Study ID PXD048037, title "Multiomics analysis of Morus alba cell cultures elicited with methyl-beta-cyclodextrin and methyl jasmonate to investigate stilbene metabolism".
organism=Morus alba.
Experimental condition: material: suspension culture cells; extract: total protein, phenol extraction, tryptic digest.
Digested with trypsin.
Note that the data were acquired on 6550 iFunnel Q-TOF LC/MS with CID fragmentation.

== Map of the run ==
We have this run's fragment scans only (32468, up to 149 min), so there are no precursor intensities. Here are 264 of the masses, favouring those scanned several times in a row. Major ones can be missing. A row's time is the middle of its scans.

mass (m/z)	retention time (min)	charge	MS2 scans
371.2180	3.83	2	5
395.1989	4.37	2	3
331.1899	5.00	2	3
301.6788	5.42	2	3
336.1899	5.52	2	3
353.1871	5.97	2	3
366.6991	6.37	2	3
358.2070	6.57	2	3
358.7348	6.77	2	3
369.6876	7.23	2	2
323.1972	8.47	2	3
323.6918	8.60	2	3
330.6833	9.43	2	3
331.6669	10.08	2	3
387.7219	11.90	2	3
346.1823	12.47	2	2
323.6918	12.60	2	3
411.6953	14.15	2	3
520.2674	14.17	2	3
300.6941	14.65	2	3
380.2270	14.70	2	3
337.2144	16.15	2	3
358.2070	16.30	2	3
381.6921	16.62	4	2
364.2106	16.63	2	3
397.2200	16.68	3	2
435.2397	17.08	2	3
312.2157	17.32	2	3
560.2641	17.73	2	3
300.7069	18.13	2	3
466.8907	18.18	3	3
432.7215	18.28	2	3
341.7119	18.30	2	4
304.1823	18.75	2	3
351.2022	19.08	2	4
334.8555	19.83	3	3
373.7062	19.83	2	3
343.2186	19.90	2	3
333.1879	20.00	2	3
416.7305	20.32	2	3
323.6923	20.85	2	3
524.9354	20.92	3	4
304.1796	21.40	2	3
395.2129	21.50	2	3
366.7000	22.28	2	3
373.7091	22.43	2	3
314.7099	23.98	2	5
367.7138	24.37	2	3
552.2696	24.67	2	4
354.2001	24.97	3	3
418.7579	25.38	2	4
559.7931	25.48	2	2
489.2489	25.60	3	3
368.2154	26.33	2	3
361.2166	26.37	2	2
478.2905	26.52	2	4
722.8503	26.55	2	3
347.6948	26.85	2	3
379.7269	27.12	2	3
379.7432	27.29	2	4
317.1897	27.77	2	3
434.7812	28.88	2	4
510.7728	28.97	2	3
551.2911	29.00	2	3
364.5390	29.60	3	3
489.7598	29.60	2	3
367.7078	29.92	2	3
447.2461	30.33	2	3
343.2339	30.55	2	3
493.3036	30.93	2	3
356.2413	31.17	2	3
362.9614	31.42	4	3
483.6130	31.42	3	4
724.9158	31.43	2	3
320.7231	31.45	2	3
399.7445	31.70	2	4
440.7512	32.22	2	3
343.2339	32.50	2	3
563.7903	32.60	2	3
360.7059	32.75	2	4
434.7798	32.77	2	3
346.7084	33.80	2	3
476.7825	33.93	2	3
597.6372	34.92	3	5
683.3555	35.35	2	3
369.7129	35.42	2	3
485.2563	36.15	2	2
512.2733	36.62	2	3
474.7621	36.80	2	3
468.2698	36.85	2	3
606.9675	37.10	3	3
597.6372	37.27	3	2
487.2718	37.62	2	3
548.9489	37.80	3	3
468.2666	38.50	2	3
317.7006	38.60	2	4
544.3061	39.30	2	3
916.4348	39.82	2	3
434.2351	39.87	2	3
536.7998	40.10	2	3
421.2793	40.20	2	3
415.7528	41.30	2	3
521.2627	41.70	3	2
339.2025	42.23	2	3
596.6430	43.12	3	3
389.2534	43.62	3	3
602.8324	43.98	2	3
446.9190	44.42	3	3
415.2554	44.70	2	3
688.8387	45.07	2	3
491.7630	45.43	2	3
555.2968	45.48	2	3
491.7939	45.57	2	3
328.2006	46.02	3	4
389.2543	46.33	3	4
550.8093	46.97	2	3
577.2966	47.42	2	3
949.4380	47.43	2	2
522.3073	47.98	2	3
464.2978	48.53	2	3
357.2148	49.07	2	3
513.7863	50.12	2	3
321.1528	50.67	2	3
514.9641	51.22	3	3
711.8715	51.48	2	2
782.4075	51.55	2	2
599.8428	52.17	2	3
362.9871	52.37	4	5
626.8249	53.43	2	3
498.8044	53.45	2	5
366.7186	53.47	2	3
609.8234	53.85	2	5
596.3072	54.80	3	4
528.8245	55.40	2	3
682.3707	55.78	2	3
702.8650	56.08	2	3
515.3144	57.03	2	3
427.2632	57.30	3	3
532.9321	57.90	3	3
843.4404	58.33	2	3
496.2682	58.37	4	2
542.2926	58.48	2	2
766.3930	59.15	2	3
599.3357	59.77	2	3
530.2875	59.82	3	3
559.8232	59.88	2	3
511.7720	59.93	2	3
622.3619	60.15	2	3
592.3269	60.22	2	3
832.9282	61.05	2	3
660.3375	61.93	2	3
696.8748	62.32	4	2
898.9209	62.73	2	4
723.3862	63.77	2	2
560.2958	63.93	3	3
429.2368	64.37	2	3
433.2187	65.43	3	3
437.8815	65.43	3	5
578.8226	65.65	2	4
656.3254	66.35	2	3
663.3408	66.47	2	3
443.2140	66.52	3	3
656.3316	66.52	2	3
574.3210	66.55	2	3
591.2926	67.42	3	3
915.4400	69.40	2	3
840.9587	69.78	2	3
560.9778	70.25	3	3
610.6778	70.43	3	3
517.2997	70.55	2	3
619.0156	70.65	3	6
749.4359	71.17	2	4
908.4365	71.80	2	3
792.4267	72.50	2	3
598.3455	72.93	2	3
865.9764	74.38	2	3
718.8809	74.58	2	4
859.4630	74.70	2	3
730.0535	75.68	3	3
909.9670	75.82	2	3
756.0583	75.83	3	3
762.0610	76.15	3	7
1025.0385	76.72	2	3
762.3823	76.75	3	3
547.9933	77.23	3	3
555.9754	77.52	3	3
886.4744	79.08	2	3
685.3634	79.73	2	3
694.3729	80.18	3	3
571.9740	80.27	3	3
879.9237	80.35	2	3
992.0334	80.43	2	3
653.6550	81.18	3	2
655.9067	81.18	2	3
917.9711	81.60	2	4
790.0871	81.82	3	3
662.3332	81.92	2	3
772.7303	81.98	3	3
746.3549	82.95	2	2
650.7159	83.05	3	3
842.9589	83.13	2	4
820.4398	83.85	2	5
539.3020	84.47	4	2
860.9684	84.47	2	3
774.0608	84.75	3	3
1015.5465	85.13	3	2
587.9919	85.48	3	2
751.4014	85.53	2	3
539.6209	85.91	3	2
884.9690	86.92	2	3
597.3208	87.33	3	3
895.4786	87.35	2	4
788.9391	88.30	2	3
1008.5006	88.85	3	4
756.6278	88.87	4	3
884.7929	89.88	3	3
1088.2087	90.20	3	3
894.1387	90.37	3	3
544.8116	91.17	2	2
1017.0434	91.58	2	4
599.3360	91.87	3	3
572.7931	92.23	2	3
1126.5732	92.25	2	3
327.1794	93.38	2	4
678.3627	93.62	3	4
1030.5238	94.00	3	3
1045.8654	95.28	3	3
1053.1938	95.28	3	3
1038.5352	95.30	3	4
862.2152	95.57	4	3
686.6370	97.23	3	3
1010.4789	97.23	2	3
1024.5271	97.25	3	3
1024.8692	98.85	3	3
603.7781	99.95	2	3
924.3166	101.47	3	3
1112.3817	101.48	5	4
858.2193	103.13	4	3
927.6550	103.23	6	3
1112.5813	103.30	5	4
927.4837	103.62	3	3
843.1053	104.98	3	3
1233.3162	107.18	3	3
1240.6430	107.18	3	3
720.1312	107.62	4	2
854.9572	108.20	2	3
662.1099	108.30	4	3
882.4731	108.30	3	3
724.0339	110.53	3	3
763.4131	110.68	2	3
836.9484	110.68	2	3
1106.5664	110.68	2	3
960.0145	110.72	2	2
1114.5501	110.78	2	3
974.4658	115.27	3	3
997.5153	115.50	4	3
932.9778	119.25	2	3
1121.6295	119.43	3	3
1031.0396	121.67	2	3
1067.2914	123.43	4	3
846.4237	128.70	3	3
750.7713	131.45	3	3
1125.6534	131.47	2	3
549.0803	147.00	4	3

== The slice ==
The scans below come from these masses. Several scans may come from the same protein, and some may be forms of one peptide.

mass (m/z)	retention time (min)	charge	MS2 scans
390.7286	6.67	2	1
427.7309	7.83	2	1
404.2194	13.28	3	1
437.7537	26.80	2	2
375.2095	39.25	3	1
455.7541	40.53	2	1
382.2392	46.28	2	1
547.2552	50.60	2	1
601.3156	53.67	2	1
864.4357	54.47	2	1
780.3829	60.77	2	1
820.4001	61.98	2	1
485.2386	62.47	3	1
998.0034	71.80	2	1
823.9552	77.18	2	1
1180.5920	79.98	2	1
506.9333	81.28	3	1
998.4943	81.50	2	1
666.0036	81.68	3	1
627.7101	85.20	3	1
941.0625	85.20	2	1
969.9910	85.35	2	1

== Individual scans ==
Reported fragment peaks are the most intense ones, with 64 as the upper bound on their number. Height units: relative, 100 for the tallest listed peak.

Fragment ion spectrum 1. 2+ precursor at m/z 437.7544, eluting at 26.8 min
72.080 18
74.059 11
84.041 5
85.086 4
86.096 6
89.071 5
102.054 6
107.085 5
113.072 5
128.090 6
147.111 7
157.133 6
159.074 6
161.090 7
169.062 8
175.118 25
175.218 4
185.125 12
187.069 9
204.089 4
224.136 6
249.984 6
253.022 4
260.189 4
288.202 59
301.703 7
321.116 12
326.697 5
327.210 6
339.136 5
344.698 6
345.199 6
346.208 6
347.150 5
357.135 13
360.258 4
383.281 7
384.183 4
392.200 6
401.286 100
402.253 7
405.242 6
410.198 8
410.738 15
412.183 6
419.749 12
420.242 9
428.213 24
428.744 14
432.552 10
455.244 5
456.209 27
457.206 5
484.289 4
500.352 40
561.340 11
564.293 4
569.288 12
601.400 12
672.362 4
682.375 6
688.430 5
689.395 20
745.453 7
Peptide matches:
1. EGSTVILR - 99%
Source protein: Single-stranded DNA binding protein Ssb-like OB fold domain-containing protein (L484_027775, W9RCR1, Morus notabilis)
Interpreted peaks:
72.08 imm. V
74.06 imm. T
86.10 imm. L/I
102.05 a1+
159.07 a2+
169.06 b2-H2O+
175.12 y1+
187.07 b2+
288.20 y2+
357.14 b4-H2O+
401.29 y3+
428.74 prec-H2O++
456.21 b5-H2O+
500.35 y4+
569.29 b6-H2O+
601.40 y5+
682.38 b7-H2O+
688.43 y6+
745.45 y7+

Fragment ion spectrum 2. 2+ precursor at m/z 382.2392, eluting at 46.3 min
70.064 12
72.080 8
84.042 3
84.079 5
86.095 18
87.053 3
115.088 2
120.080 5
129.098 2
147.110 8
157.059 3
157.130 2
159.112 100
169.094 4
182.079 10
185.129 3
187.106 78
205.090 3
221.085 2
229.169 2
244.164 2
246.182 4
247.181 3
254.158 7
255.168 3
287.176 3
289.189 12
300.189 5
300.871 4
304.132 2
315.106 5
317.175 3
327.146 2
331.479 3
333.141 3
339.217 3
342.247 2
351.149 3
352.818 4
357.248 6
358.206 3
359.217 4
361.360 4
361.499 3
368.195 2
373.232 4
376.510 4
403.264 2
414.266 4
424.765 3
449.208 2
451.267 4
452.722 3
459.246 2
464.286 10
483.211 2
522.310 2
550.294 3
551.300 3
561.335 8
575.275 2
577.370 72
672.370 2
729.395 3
Peptide matches:
1. SVIAFVK - 65%
Source protein: Lactoylglutathione lyase (L484_018049, W9R364, Morus notabilis), if the peptide is right
Interpreted peaks:
72.08 imm. V
86.10 imm. L/I
120.08 imm. F
147.11 y1+
159.11 a2+
169.09 b2-H2O+
185.13 IA internal
187.11 b2+
246.18 y2+
289.19 y5++
300.19 b3+
373.23 prec-H2O++
464.29 y4+
577.37 y5+

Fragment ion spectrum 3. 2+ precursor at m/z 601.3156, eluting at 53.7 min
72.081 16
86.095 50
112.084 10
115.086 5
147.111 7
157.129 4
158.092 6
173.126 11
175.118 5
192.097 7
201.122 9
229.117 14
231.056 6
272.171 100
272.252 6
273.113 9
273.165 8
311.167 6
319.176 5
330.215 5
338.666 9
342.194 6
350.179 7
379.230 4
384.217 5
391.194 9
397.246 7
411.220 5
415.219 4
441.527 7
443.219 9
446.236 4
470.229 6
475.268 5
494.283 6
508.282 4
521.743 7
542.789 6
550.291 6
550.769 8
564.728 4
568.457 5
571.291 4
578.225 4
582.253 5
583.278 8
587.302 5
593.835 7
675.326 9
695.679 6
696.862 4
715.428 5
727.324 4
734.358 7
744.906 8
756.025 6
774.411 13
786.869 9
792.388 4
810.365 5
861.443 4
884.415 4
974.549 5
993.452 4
Peptide matches: none found

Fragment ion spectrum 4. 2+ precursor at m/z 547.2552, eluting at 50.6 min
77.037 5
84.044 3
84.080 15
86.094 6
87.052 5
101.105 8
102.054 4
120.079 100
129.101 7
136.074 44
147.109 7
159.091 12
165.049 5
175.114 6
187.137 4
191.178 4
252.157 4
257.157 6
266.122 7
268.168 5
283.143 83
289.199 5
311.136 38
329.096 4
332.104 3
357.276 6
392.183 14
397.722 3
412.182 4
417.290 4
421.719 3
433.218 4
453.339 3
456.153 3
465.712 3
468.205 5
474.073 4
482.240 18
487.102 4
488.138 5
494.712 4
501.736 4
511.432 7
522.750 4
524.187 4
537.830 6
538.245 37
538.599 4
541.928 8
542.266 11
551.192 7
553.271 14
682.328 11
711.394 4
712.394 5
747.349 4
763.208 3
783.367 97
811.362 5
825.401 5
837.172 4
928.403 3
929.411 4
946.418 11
Peptide matches:
1. FYTEAFGMK - 99%
Source protein: Lactoylglutathione lyase (L484_018049, W9R364, Morus notabilis)
Interpreted peaks:
84.04 imm. E-H2O
84.08 imm. K-NH3
101.11 imm. K
102.05 imm. E
120.08 imm. F
129.10 y1-H2O+
136.07 imm. Y
147.11 y1+
283.14 a2+
311.14 b2+
392.18 y7++
412.18 b3+
482.24 y4+
538.25 prec-H2O++
553.27 y5+
682.33 y6+
783.37 y7+
928.40 y8-H2O+
929.41 y8-NH3+
946.42 y8+

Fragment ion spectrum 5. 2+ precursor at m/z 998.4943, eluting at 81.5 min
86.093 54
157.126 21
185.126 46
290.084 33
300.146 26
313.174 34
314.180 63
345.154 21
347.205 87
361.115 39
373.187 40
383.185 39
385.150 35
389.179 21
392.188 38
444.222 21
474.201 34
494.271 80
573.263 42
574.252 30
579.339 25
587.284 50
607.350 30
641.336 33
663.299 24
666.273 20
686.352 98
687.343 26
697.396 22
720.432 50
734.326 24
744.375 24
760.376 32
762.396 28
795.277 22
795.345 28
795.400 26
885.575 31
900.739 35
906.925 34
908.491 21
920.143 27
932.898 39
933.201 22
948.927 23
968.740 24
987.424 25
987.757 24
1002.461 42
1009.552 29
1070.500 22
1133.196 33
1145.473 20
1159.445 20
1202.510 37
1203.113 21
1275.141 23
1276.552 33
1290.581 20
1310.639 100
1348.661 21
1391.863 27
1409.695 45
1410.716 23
Peptide matches:
1. IAEC[Carbamidomethyl]LVGDETGMIIFTAR - 99%
Source protein: Single-stranded DNA binding protein Ssb-like OB fold domain-containing protein (L484_027775, W9RCR1, Morus notabilis)
Interpreted peaks:
86.09 imm. L/I
185.13 b2+
347.21 y3+
361.12 AEC[Carbamidomethyl] internal
373.19 C[Carbamidomethyl]LV internal
474.20 b4+
494.27 y4+
587.28 b5+
607.35 y5+
686.35 b6+
720.43 y6+
908.49 y8+
1009.55 y9+
1070.50 b10-H2O+
1276.55 b12+
1310.64 y12+
1409.70 y13+

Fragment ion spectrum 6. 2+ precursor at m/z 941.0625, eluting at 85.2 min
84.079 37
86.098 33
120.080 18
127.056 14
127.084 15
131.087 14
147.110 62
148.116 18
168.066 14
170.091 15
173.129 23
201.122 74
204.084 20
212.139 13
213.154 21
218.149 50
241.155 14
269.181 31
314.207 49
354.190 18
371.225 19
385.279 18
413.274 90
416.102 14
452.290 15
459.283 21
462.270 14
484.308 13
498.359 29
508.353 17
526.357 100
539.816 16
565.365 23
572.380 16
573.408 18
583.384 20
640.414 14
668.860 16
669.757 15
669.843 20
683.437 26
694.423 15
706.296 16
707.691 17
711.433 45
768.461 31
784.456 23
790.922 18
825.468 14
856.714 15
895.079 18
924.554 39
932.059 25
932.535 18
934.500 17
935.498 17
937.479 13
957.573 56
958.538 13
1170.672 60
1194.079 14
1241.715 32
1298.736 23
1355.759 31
Peptide matches:
1. SLLVLGGAGGVGTQVIQLAK - 99%
Source protein: Quinone oxidoreductase-like protein (L484_020496, W9S0J5, Morus notabilis)
Interpreted peaks:
84.08 imm. K-NH3
86.10 imm. L/I
147.11 y1+
148.12 y1+ iso1
173.13 a2+
201.12 b2+
218.15 y2+
314.21 b3+
385.28 a4+
413.27 b4+
459.28 y4+
498.36 a5+
508.35 b5-H2O+
526.36 b5+
565.37 b6-H2O+
572.38 y5+
583.38 b6+
640.41 b7+
683.44 a8+
711.43 b8+
768.46 b9+
784.46 y17++
825.47 b10+
924.55 b11+
932.06 prec-H2O++
932.54 prec-NH3++
957.57 y9+
1170.67 y12+
1241.72 y13+
1298.74 y14+
1355.76 y15+

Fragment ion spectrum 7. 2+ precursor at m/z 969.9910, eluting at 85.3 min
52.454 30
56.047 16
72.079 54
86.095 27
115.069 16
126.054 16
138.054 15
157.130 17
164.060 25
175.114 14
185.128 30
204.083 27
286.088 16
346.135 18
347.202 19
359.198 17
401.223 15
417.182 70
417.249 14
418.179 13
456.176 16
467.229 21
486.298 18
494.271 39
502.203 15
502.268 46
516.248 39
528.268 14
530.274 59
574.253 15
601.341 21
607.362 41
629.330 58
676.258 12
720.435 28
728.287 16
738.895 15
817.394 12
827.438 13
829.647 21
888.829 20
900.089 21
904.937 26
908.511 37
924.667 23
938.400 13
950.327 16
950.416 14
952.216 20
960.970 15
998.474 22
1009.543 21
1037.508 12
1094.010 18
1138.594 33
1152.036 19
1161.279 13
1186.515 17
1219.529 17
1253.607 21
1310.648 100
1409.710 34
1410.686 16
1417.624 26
Relative to scan 5, the neutral mass is about 57.01 Da lighter. The peaks in common include that scan's y3+, y4+, y5+, y6+, y8+, y9+, y12+ and y13+. Moved by the same mass: that scan's b5+ to 530.27, b6+ to 629.33, b12+ to 1219.53.
Peptide matches:
1. IAECLVGDETGMIIFTAR - 99%
Source protein: Single-stranded DNA binding protein Ssb-like OB fold domain-containing protein (L484_027775, W9RCR1, Morus notabilis)
Interpreted peaks:
72.08 imm. V
86.10 imm. L/I
185.13 b2+
347.20 y3+
417.18 b4+
494.27 y4+
502.27 a5+
530.27 b5+
601.34 a6+
607.36 y5+
629.33 b6+
720.44 y6+
904.94 y17-NH3++
908.51 y8+
960.97 prec-H2O++
1009.54 y9+
1138.59 y10+
1219.53 b12+
1253.61 y11+
1310.65 y12+
1409.71 y13+

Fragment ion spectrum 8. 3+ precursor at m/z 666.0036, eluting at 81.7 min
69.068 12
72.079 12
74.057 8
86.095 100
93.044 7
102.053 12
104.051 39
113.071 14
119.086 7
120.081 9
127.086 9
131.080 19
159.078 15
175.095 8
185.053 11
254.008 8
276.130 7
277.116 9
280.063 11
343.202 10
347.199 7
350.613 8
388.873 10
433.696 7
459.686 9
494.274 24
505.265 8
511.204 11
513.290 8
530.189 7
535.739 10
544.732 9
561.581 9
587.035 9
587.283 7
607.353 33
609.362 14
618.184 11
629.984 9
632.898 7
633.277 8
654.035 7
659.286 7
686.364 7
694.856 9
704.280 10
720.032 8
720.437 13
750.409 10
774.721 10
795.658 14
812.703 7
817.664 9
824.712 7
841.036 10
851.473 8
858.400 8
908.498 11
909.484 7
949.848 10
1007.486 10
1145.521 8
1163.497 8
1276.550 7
Same neutral mass as scan 5, at another charge and at about the same time. The peaks in common include that scan's b5+, b12+, y3+, y4+, y5+, y6+ and y8+.
Peptide matches:
1. IAEC[Carbamidomethyl]LVGDETGMIIFTAR - 99%
Source protein: Single-stranded DNA binding protein Ssb-like OB fold domain-containing protein (L484_027775, W9RCR1, Morus notabilis)
Interpreted peaks:
72.08 imm. V
86.10 imm. L/I
104.05 imm. M
120.08 imm. F
347.20 y3+
494.27 y4+
587.28 b5+
607.35 y5+
720.44 y6+
851.47 y7+
858.40 b8+
908.50 y8+
1276.55 b12+

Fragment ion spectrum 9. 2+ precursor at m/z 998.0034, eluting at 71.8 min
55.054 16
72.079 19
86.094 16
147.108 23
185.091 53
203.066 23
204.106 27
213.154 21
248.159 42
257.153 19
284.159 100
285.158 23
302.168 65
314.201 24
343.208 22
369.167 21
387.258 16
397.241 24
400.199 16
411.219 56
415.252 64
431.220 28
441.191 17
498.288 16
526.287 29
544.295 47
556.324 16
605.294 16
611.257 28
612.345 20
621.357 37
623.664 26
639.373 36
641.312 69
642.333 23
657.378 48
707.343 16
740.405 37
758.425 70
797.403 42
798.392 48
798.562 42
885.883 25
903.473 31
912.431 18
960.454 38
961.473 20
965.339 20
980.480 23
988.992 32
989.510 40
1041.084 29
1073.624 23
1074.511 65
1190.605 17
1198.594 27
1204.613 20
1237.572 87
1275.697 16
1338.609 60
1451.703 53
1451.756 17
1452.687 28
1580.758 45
Peptide matches:
1. TTVLELTYNYGVTEYTK - 99%
Source protein: Lactoylglutathione lyase (L484_018049, W9R364, Morus notabilis)
Interpreted peaks:
72.08 imm. V
86.09 imm. L/I
185.09 b2-H2O+
248.16 y2+
284.16 b3-H2O+
302.17 b3+
387.26 a4+
397.24 b4-H2O+
411.22 y3+
415.25 b4+
526.29 b5-H2O+
544.30 b5+
639.37 b6-H2O+
641.31 y5+
657.38 b6+
740.41 b7-H2O+
758.43 b7+
797.40 y7+
903.47 b8-H2O+
960.45 y8+
988.99 prec-H2O++
1074.51 y9+
1198.59 b10+
1237.57 y10+
1338.61 y11+
1451.70 y12+
1580.76 y13+

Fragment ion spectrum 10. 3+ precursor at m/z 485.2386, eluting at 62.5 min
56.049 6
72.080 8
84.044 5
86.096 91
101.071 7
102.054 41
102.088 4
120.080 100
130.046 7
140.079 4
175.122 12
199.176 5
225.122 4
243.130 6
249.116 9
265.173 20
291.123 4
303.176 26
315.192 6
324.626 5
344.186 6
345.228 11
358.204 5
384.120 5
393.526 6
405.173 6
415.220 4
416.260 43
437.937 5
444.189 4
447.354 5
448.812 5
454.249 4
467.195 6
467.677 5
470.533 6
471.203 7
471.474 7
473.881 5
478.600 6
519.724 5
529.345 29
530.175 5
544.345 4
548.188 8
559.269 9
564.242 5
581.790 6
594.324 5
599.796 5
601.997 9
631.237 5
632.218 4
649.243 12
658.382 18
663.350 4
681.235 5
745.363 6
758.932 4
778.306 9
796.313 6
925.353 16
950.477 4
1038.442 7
Peptide matches:
1. DPDGYTFELIQR - 99%
Source protein: Lactoylglutathione lyase (L484_018049, W9R364, Morus notabilis)
Interpreted peaks:
84.04 imm. E-H2O
86.10 imm. L/I
101.07 imm. Q
102.05 imm. E
120.08 imm. F
175.12 y1+
265.17 y4++
303.18 y2+
416.26 y3+
529.35 y4+
548.19 b5+
631.24 b6-H2O+
649.24 b6+
658.38 y5+
778.31 b7-H2O+
796.31 b7+
925.35 b8+
1038.44 b9+

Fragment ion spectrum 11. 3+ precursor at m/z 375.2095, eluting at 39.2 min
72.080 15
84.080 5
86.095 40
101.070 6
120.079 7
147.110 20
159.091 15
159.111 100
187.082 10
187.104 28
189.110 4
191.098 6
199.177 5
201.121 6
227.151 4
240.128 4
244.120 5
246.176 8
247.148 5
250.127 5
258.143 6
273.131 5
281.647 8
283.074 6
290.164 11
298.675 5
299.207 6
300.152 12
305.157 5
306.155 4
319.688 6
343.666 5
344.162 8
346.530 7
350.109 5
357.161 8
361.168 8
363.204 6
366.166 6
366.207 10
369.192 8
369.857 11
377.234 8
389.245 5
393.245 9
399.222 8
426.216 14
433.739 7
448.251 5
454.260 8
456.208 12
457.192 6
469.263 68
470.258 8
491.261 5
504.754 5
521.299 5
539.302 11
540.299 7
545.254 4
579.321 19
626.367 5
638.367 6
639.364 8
Peptide matches:
1. SVADIVINHR - 85%
Source protein: Alpha-amylase (L484_006340, W9S839, Morus notabilis)
Interpreted peaks:
72.08 imm. V
86.10 imm. L/I
159.11 a2+
187.10 b2+
240.13 b3-H2O+
258.14 b3+
300.15 ADI internal
319.69 y5++
399.22 VADI internal
426.22 y3+
433.74 y7++
469.26 y8++
539.30 y4+
638.37 y5+

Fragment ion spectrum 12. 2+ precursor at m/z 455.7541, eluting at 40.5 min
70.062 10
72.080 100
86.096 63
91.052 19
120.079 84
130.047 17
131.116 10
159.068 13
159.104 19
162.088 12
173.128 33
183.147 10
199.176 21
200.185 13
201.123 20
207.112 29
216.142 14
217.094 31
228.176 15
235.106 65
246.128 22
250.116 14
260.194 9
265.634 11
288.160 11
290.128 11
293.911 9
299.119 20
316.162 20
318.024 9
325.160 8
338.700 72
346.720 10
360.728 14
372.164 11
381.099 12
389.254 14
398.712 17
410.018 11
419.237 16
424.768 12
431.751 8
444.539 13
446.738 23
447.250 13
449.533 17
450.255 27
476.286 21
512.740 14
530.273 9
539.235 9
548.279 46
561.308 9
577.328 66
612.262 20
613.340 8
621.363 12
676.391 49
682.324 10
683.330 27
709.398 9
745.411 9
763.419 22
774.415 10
Peptide matches:
1. FSVTSTLR - 98%
Source protein: UBX domain-containing protein 4 (L484_024712, W9RFC9, Morus notabilis)
Interpreted peaks:
72.08 imm. V
86.10 imm. L/I
120.08 imm. F
173.13 VT-CO internal
201.12 VT internal
207.11 a2+
217.09 b2-H2O+
235.11 b2+
316.16 b3-H2O+
338.70 y6++
389.25 y3+
446.74 prec-H2O++
476.29 y4+
577.33 y5+
676.39 y6+
745.41 y7-H2O+
763.42 y7+

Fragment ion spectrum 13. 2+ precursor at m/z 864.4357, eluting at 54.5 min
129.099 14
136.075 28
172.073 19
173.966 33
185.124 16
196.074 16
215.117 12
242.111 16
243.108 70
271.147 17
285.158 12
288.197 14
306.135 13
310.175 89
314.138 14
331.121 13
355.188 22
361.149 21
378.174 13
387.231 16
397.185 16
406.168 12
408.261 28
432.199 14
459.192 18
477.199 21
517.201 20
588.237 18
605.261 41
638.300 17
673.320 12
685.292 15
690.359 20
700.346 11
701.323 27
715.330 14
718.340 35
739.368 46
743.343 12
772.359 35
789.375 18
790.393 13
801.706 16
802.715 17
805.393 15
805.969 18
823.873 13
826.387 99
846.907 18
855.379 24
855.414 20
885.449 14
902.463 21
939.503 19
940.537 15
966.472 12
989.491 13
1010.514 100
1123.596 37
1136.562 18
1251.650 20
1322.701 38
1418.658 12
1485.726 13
Peptide matches:
1. GNAYAQIAISTNDVYK - 99%
Source protein: Lactoylglutathione lyase (L484_018049, W9R364, Morus notabilis)
Interpreted peaks:
136.08 imm. Y
172.07 b2+
215.12 a3+
243.11 b3+
310.18 y2+
331.12 TND internal
378.17 a4+
406.17 b4+
459.19 b5-H2O+
477.20 b5+
588.24 b6-NH3+
605.26 b6+
638.30 y5+
700.35 b7-H2O+
701.32 b7-NH3+
718.34 b7+
739.37 y6+
772.36 b8-NH3+
789.38 b8+
826.39 y7+
855.41 prec-H2O++
885.45 b9-NH3+
902.46 b9+
989.49 b10+
1010.51 y9+
1123.60 y10+
1251.65 y11+
1322.70 y12+
1418.66 b14+
1485.73 y13+

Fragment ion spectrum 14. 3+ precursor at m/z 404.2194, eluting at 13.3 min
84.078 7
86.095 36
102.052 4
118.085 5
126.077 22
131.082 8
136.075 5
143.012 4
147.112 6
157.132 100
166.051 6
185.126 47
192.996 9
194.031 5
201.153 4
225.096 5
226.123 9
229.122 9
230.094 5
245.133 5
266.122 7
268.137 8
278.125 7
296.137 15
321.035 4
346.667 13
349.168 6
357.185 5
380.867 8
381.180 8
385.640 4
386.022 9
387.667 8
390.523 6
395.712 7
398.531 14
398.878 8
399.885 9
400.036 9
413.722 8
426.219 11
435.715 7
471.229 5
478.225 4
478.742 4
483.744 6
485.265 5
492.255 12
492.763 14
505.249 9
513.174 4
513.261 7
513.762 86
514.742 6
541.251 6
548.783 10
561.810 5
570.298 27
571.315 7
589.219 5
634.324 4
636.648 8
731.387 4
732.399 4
Peptide matches:
1. ALASHPMKANK[Carbamyl] - 65%
2. ALASHPMK[Carbamyl]ANK - 20%
The peaks do not settle the modification site.
Source protein: 4-hydroxy-4-methyl-2-oxoglutarate aldolase (L484_015139, W9SHH1, Morus notabilis), if the peptide is right
Interpreted peaks for the first candidate:
86.10 imm. L/I
157.13 a2+
185.13 b2+
225.10 SH internal
357.19 y3-H2O+
398.53 prec-NH3+++
426.22 y7-NH3++
505.25 y9-NH3++
513.76 y9++
570.30 y10++
634.32 y5+
731.39 y6+

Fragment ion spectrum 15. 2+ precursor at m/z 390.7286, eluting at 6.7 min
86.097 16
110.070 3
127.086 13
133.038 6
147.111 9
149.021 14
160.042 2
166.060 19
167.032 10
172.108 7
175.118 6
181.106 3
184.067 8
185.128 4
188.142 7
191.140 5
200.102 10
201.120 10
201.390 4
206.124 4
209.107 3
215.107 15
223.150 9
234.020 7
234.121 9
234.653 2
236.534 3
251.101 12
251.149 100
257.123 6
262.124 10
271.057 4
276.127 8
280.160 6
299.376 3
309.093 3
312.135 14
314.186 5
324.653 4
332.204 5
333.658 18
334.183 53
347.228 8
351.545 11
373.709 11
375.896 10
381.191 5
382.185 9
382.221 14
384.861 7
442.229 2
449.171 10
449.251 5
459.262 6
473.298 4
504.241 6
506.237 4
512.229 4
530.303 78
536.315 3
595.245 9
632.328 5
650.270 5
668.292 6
Peptide matches:
1. LHAQVGR - 85%
Source protein: chorismate mutase (L484_020959, W9QTD0, Morus notabilis)
Interpreted peaks:
86.10 imm. L/I
110.07 imm. H
172.11 AQ-CO internal
175.12 y1+
200.10 AQ internal
251.15 b2+
334.18 y6++
459.26 y4+
530.30 y5+

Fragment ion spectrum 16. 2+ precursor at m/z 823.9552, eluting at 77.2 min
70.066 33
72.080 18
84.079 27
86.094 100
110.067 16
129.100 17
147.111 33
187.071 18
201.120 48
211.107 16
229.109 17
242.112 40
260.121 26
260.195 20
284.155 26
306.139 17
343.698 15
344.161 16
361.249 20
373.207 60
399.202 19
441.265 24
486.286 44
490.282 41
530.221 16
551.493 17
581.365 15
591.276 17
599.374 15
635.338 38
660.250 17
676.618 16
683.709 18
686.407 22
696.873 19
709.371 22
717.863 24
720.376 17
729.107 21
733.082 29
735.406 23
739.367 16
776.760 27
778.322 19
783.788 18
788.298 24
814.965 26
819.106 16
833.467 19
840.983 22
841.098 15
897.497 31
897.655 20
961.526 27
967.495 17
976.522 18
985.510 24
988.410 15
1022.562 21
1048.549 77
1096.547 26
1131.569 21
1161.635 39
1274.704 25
Peptide matches:
1. TSALLLSQITEETIK - 90%
Source protein: YbaK/aminoacyl-tRNA synthetase-associated domain-containing protein (L484_020173, W9QVS0, Morus notabilis)
Interpreted peaks:
86.09 imm. L/I
129.10 y1-H2O+
147.11 y1+
242.11 b3-H2O+
260.12 b3+
260.20 y2+
361.25 y3+
373.21 b4+
486.29 b5+
490.28 y4+
581.37 b6-H2O+
599.37 b6+
686.41 b7+
720.38 y6+
814.97 prec-H2O++
833.47 y7+
961.53 y8+
1048.55 y9+
1161.64 y10+
1274.70 y11+

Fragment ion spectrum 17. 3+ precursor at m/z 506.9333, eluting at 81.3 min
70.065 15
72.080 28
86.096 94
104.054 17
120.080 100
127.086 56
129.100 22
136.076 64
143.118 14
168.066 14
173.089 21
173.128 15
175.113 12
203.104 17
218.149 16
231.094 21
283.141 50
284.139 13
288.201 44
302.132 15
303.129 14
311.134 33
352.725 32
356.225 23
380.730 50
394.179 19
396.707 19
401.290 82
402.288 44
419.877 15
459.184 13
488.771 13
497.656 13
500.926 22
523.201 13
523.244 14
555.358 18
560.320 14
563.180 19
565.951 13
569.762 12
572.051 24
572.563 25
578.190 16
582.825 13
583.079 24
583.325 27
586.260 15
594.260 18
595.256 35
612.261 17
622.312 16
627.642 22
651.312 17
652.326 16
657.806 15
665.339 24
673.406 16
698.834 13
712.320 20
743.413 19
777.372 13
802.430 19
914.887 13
Peptide matches:
1. FYTEAFGMK[Carbamyl]LLR - 25%
Source protein: Lactoylglutathione lyase (L484_018049, W9R364, Morus notabilis), if the peptide is right
Interpreted peaks:
86.10 imm. L/I
104.05 imm. M
120.08 imm. F
136.08 imm. Y
231.09 TE internal
283.14 a2+
288.20 y2+
302.13 TEA internal
311.13 b2+
380.73 y6++
394.18 b3-H2O+
401.29 y3+
500.93 prec-H2O+++
555.36 y4-NH3+
594.26 b5-H2O+
612.26 b5+
743.41 y6-NH3+

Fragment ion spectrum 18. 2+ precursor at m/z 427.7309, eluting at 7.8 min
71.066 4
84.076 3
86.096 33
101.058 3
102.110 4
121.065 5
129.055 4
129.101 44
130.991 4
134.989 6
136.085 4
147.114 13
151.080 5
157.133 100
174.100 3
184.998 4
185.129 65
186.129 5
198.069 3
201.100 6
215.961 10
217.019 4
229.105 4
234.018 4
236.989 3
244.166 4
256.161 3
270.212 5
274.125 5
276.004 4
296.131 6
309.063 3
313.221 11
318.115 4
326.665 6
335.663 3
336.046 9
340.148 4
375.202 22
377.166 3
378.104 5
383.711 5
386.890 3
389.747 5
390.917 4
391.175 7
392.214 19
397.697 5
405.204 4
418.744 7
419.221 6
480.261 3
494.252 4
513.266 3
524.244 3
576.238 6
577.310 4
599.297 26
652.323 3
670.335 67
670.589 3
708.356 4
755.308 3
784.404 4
Peptide matches:
1. ALASHPMK - 99%
Source protein: 4-hydroxy-4-methyl-2-oxoglutarate aldolase (L484_015139, W9SHH1, Morus notabilis)
Interpreted peaks:
86.10 imm. L/I
129.10 y1-H2O+
147.11 y1+
157.13 a2+
185.13 b2+
256.16 b3+
326.67 y6-H2O++
375.20 y3+
392.21 y7++
419.22 prec-NH3++
480.26 b5+
494.25 y4-H2O+
577.31 b6+
599.30 y5+
652.32 y6-H2O+
670.34 y6+
708.36 b7+

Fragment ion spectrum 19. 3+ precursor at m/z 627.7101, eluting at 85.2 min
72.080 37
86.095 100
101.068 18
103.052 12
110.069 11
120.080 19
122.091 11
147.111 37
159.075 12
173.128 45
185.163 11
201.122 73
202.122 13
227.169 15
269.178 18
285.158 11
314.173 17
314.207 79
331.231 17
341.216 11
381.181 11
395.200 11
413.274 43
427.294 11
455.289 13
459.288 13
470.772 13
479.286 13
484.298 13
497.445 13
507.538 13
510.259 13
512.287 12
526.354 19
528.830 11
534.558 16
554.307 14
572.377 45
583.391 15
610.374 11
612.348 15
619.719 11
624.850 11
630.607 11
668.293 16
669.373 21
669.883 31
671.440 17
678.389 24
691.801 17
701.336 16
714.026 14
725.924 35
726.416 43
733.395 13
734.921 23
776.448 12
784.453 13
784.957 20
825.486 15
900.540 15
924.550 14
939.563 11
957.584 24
The same neutral mass as scan 6, at another charge and at about the same time. The peaks in common include that scan's b6+, b10+, b11+, y1+, y4+, y5+, y9+ and y17++.
Peptide matches:
1. SLLVLGGAGGVGTQVIQLAK - 99%
Source protein: Quinone oxidoreductase-like protein (L484_020496, W9S0J5, Morus notabilis)
Interpreted peaks:
72.08 imm. V
86.10 imm. L/I
147.11 y1+
159.08 GT internal
173.13 a2+
201.12 b2+
314.21 b3+
331.23 y3+
341.22 QVI internal
413.27 b4+
459.29 y4+
470.77 y9-NH3++
479.29 y9++
526.35 b5+
528.83 y10++
572.38 y5+
583.39 b6+
612.35 y13-H2O++
669.37 y15-H2O++
669.88 y15-NH3++
671.44 y6+
678.39 y15++
725.92 y16-H2O++
726.42 y16-NH3++
734.92 y16++
784.45 y17++
784.96 y17++ iso1
825.49 b10+
900.54 y8+
924.55 b11+
939.56 y9-H2O+
957.58 y9+

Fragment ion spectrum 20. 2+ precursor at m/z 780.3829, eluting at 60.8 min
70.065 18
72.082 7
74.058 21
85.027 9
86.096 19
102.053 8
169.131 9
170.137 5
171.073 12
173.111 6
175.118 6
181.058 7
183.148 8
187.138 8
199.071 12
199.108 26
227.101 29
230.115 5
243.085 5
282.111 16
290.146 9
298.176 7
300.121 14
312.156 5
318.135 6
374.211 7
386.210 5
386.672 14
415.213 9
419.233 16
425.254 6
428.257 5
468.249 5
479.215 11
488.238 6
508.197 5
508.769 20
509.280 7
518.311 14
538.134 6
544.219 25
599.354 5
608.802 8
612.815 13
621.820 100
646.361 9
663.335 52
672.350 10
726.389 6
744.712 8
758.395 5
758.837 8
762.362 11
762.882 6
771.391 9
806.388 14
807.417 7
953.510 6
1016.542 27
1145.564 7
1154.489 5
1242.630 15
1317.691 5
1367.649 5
Peptide matches:
1. ESTPEPLC[Carbamidomethyl]QVMLR - 99%
Source protein: Lactoylglutathione lyase (L484_018049, W9R364, Morus notabilis)
Interpreted peaks:
70.07 imm. P
72.08 imm. V
86.10 imm. L/I
102.05 a1+
175.12 y1+
199.07 b2-H2O+
199.11 TP internal
227.10 PE internal
300.12 b3-H2O+
318.14 b3+
508.77 y8++
518.31 y4+
544.22 b5+
612.82 y10-H2O++
621.82 y10++
646.36 y5+
663.34 y11-H2O++
672.35 y11++
771.39 prec-H2O++
806.39 y6+
1016.54 y8+
1145.56 y9+
1242.63 y10+
1367.65 b12-H2O+

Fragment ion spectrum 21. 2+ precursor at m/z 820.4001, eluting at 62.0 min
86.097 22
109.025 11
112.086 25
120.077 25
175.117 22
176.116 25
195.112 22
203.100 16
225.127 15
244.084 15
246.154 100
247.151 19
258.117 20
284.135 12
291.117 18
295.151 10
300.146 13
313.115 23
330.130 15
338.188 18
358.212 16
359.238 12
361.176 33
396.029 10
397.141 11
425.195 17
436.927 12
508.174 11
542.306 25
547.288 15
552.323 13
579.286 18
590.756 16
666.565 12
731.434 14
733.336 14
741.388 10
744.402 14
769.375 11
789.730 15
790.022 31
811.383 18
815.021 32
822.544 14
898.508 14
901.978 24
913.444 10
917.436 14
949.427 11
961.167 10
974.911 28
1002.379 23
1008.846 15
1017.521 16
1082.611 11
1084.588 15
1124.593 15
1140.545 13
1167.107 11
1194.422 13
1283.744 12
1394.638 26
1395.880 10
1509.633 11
Peptide matches: unassigned

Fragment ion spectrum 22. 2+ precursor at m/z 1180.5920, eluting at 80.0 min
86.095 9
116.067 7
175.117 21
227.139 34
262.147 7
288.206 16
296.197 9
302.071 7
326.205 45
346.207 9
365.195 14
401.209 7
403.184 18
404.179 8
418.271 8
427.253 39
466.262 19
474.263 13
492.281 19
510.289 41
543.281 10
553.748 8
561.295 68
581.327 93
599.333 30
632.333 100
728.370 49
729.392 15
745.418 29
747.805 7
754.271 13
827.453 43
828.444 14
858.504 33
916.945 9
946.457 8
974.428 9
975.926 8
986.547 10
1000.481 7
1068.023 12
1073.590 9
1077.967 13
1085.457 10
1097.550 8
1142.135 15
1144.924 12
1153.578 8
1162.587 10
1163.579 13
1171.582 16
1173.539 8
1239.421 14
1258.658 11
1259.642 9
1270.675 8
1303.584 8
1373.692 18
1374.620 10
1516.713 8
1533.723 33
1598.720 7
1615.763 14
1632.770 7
Peptide matches:
1. [Acetyl]-ALVTTAEVC[Carbamidomethyl]DANSQLIASGELR - 99%
Source protein: 4-hydroxy-4-methyl-2-oxoglutarate aldolase (L484_015139, W9SHH1, Morus notabilis)
Interpreted peaks:
86.10 imm. L/I
175.12 y1+
227.14 b2+
288.21 y2+
326.21 b3+
427.25 b4+
474.26 y4+
510.29 b5-H2O+
543.28 y5-H2O+
561.30 y5+
581.33 b6-H2O+
599.33 b6+
632.33 y6+
728.37 b7+
745.42 y7+
827.45 b8+
858.50 y8+
916.95 y17++
986.55 y9+
1073.59 y10+
1171.58 prec-H2O++
1173.54 b11+
1258.66 y12+
1373.69 y13+
1374.62 b13+
1516.71 y14-NH3+
1533.72 y14+
1598.72 b15-NH3+
1615.76 b15+
1632.77 y15+

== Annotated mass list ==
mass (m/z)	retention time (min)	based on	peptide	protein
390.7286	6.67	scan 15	LHAQVGR	chorismate mutase (W9QTD0)
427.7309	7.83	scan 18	ALASHPMK	4-hydroxy-4-methyl-2-oxoglutarate aldolase (W9SHH1)
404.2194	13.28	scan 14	ALASHPMKANK[Carbamyl] (uncertain)	4-hydroxy-4-methyl-2-oxoglutarate aldolase (W9SHH1), if the peptide is right
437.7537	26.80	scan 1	EGSTVILR	Single-stranded DNA binding protein Ssb-like OB fold domain-containing protein (W9RCR1)
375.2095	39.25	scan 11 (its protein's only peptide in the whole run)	SVADIVINHR	Alpha-amylase (W9S839) (rests on one peptide)
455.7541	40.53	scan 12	FSVTSTLR	UBX domain-containing protein 4 (W9RFC9)
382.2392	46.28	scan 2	SVIAFVK (uncertain)	Lactoylglutathione lyase (W9R364), if the peptide is right
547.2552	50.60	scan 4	FYTEAFGMK	Lactoylglutathione lyase (W9R364)
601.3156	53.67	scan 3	not assigned	-
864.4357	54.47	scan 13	GNAYAQIAISTNDVYK	Lactoylglutathione lyase (W9R364)
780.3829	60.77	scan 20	ESTPEPLC[Carbamidomethyl]QVMLR	Lactoylglutathione lyase (W9R364)
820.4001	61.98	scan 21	not assigned	-
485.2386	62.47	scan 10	DPDGYTFELIQR	Lactoylglutathione lyase (W9R364)
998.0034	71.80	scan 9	TTVLELTYNYGVTEYTK	Lactoylglutathione lyase (W9R364)
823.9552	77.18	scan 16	TSALLLSQITEETIK	YbaK/aminoacyl-tRNA synthetase-associated domain-containing protein (W9QVS0)
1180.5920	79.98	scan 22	[Acetyl]-ALVTTAEVC[Carbamidomethyl]DANSQLIASGELR	4-hydroxy-4-methyl-2-oxoglutarate aldolase (W9SHH1)
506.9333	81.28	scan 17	FYTEAFGMK[Carbamyl]LLR (only a guess)	Lactoylglutathione lyase (W9R364), if the peptide is right
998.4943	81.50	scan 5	IAEC[Carbamidomethyl]LVGDETGMIIFTAR	Single-stranded DNA binding protein Ssb-like OB fold domain-containing protein (W9RCR1)
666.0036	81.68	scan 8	IAEC[Carbamidomethyl]LVGDETGMIIFTAR	Single-stranded DNA binding protein Ssb-like OB fold domain-containing protein (W9RCR1)
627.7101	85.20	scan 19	SLLVLGGAGGVGTQVIQLAK	Quinone oxidoreductase-like protein (W9S0J5)
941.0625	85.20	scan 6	SLLVLGGAGGVGTQVIQLAK	Quinone oxidoreductase-like protein (W9S0J5)
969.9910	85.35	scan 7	IAECLVGDETGMIIFTAR	Single-stranded DNA binding protein Ssb-like OB fold domain-containing protein (W9RCR1)

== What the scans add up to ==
- Scans 1, 5, 7 and 8: 2 peptides of Single-stranded DNA binding protein Ssb-like OB fold domain-containing protein (L484_027775, W9RCR1, Morus notabilis). These scans cover residues 54-71 and 101-108 of its 158 residues.
- Scans 4, 9, 10, 13 and 20: 5 peptides of Lactoylglutathione lyase (L484_018049, W9R364, Morus notabilis). These scans cover residues 43-51, 139-163 and 206-238 of its 295 residues. Scans 2 and 17 may belong here too.
- Scans 18 and 22: 2 peptides of 4-hydroxy-4-methyl-2-oxoglutarate aldolase (L484_015139, W9SHH1, Morus notabilis). These scans cover residues 2-23 and 117-124 of its 166 residues. Scan 14 may belong here too.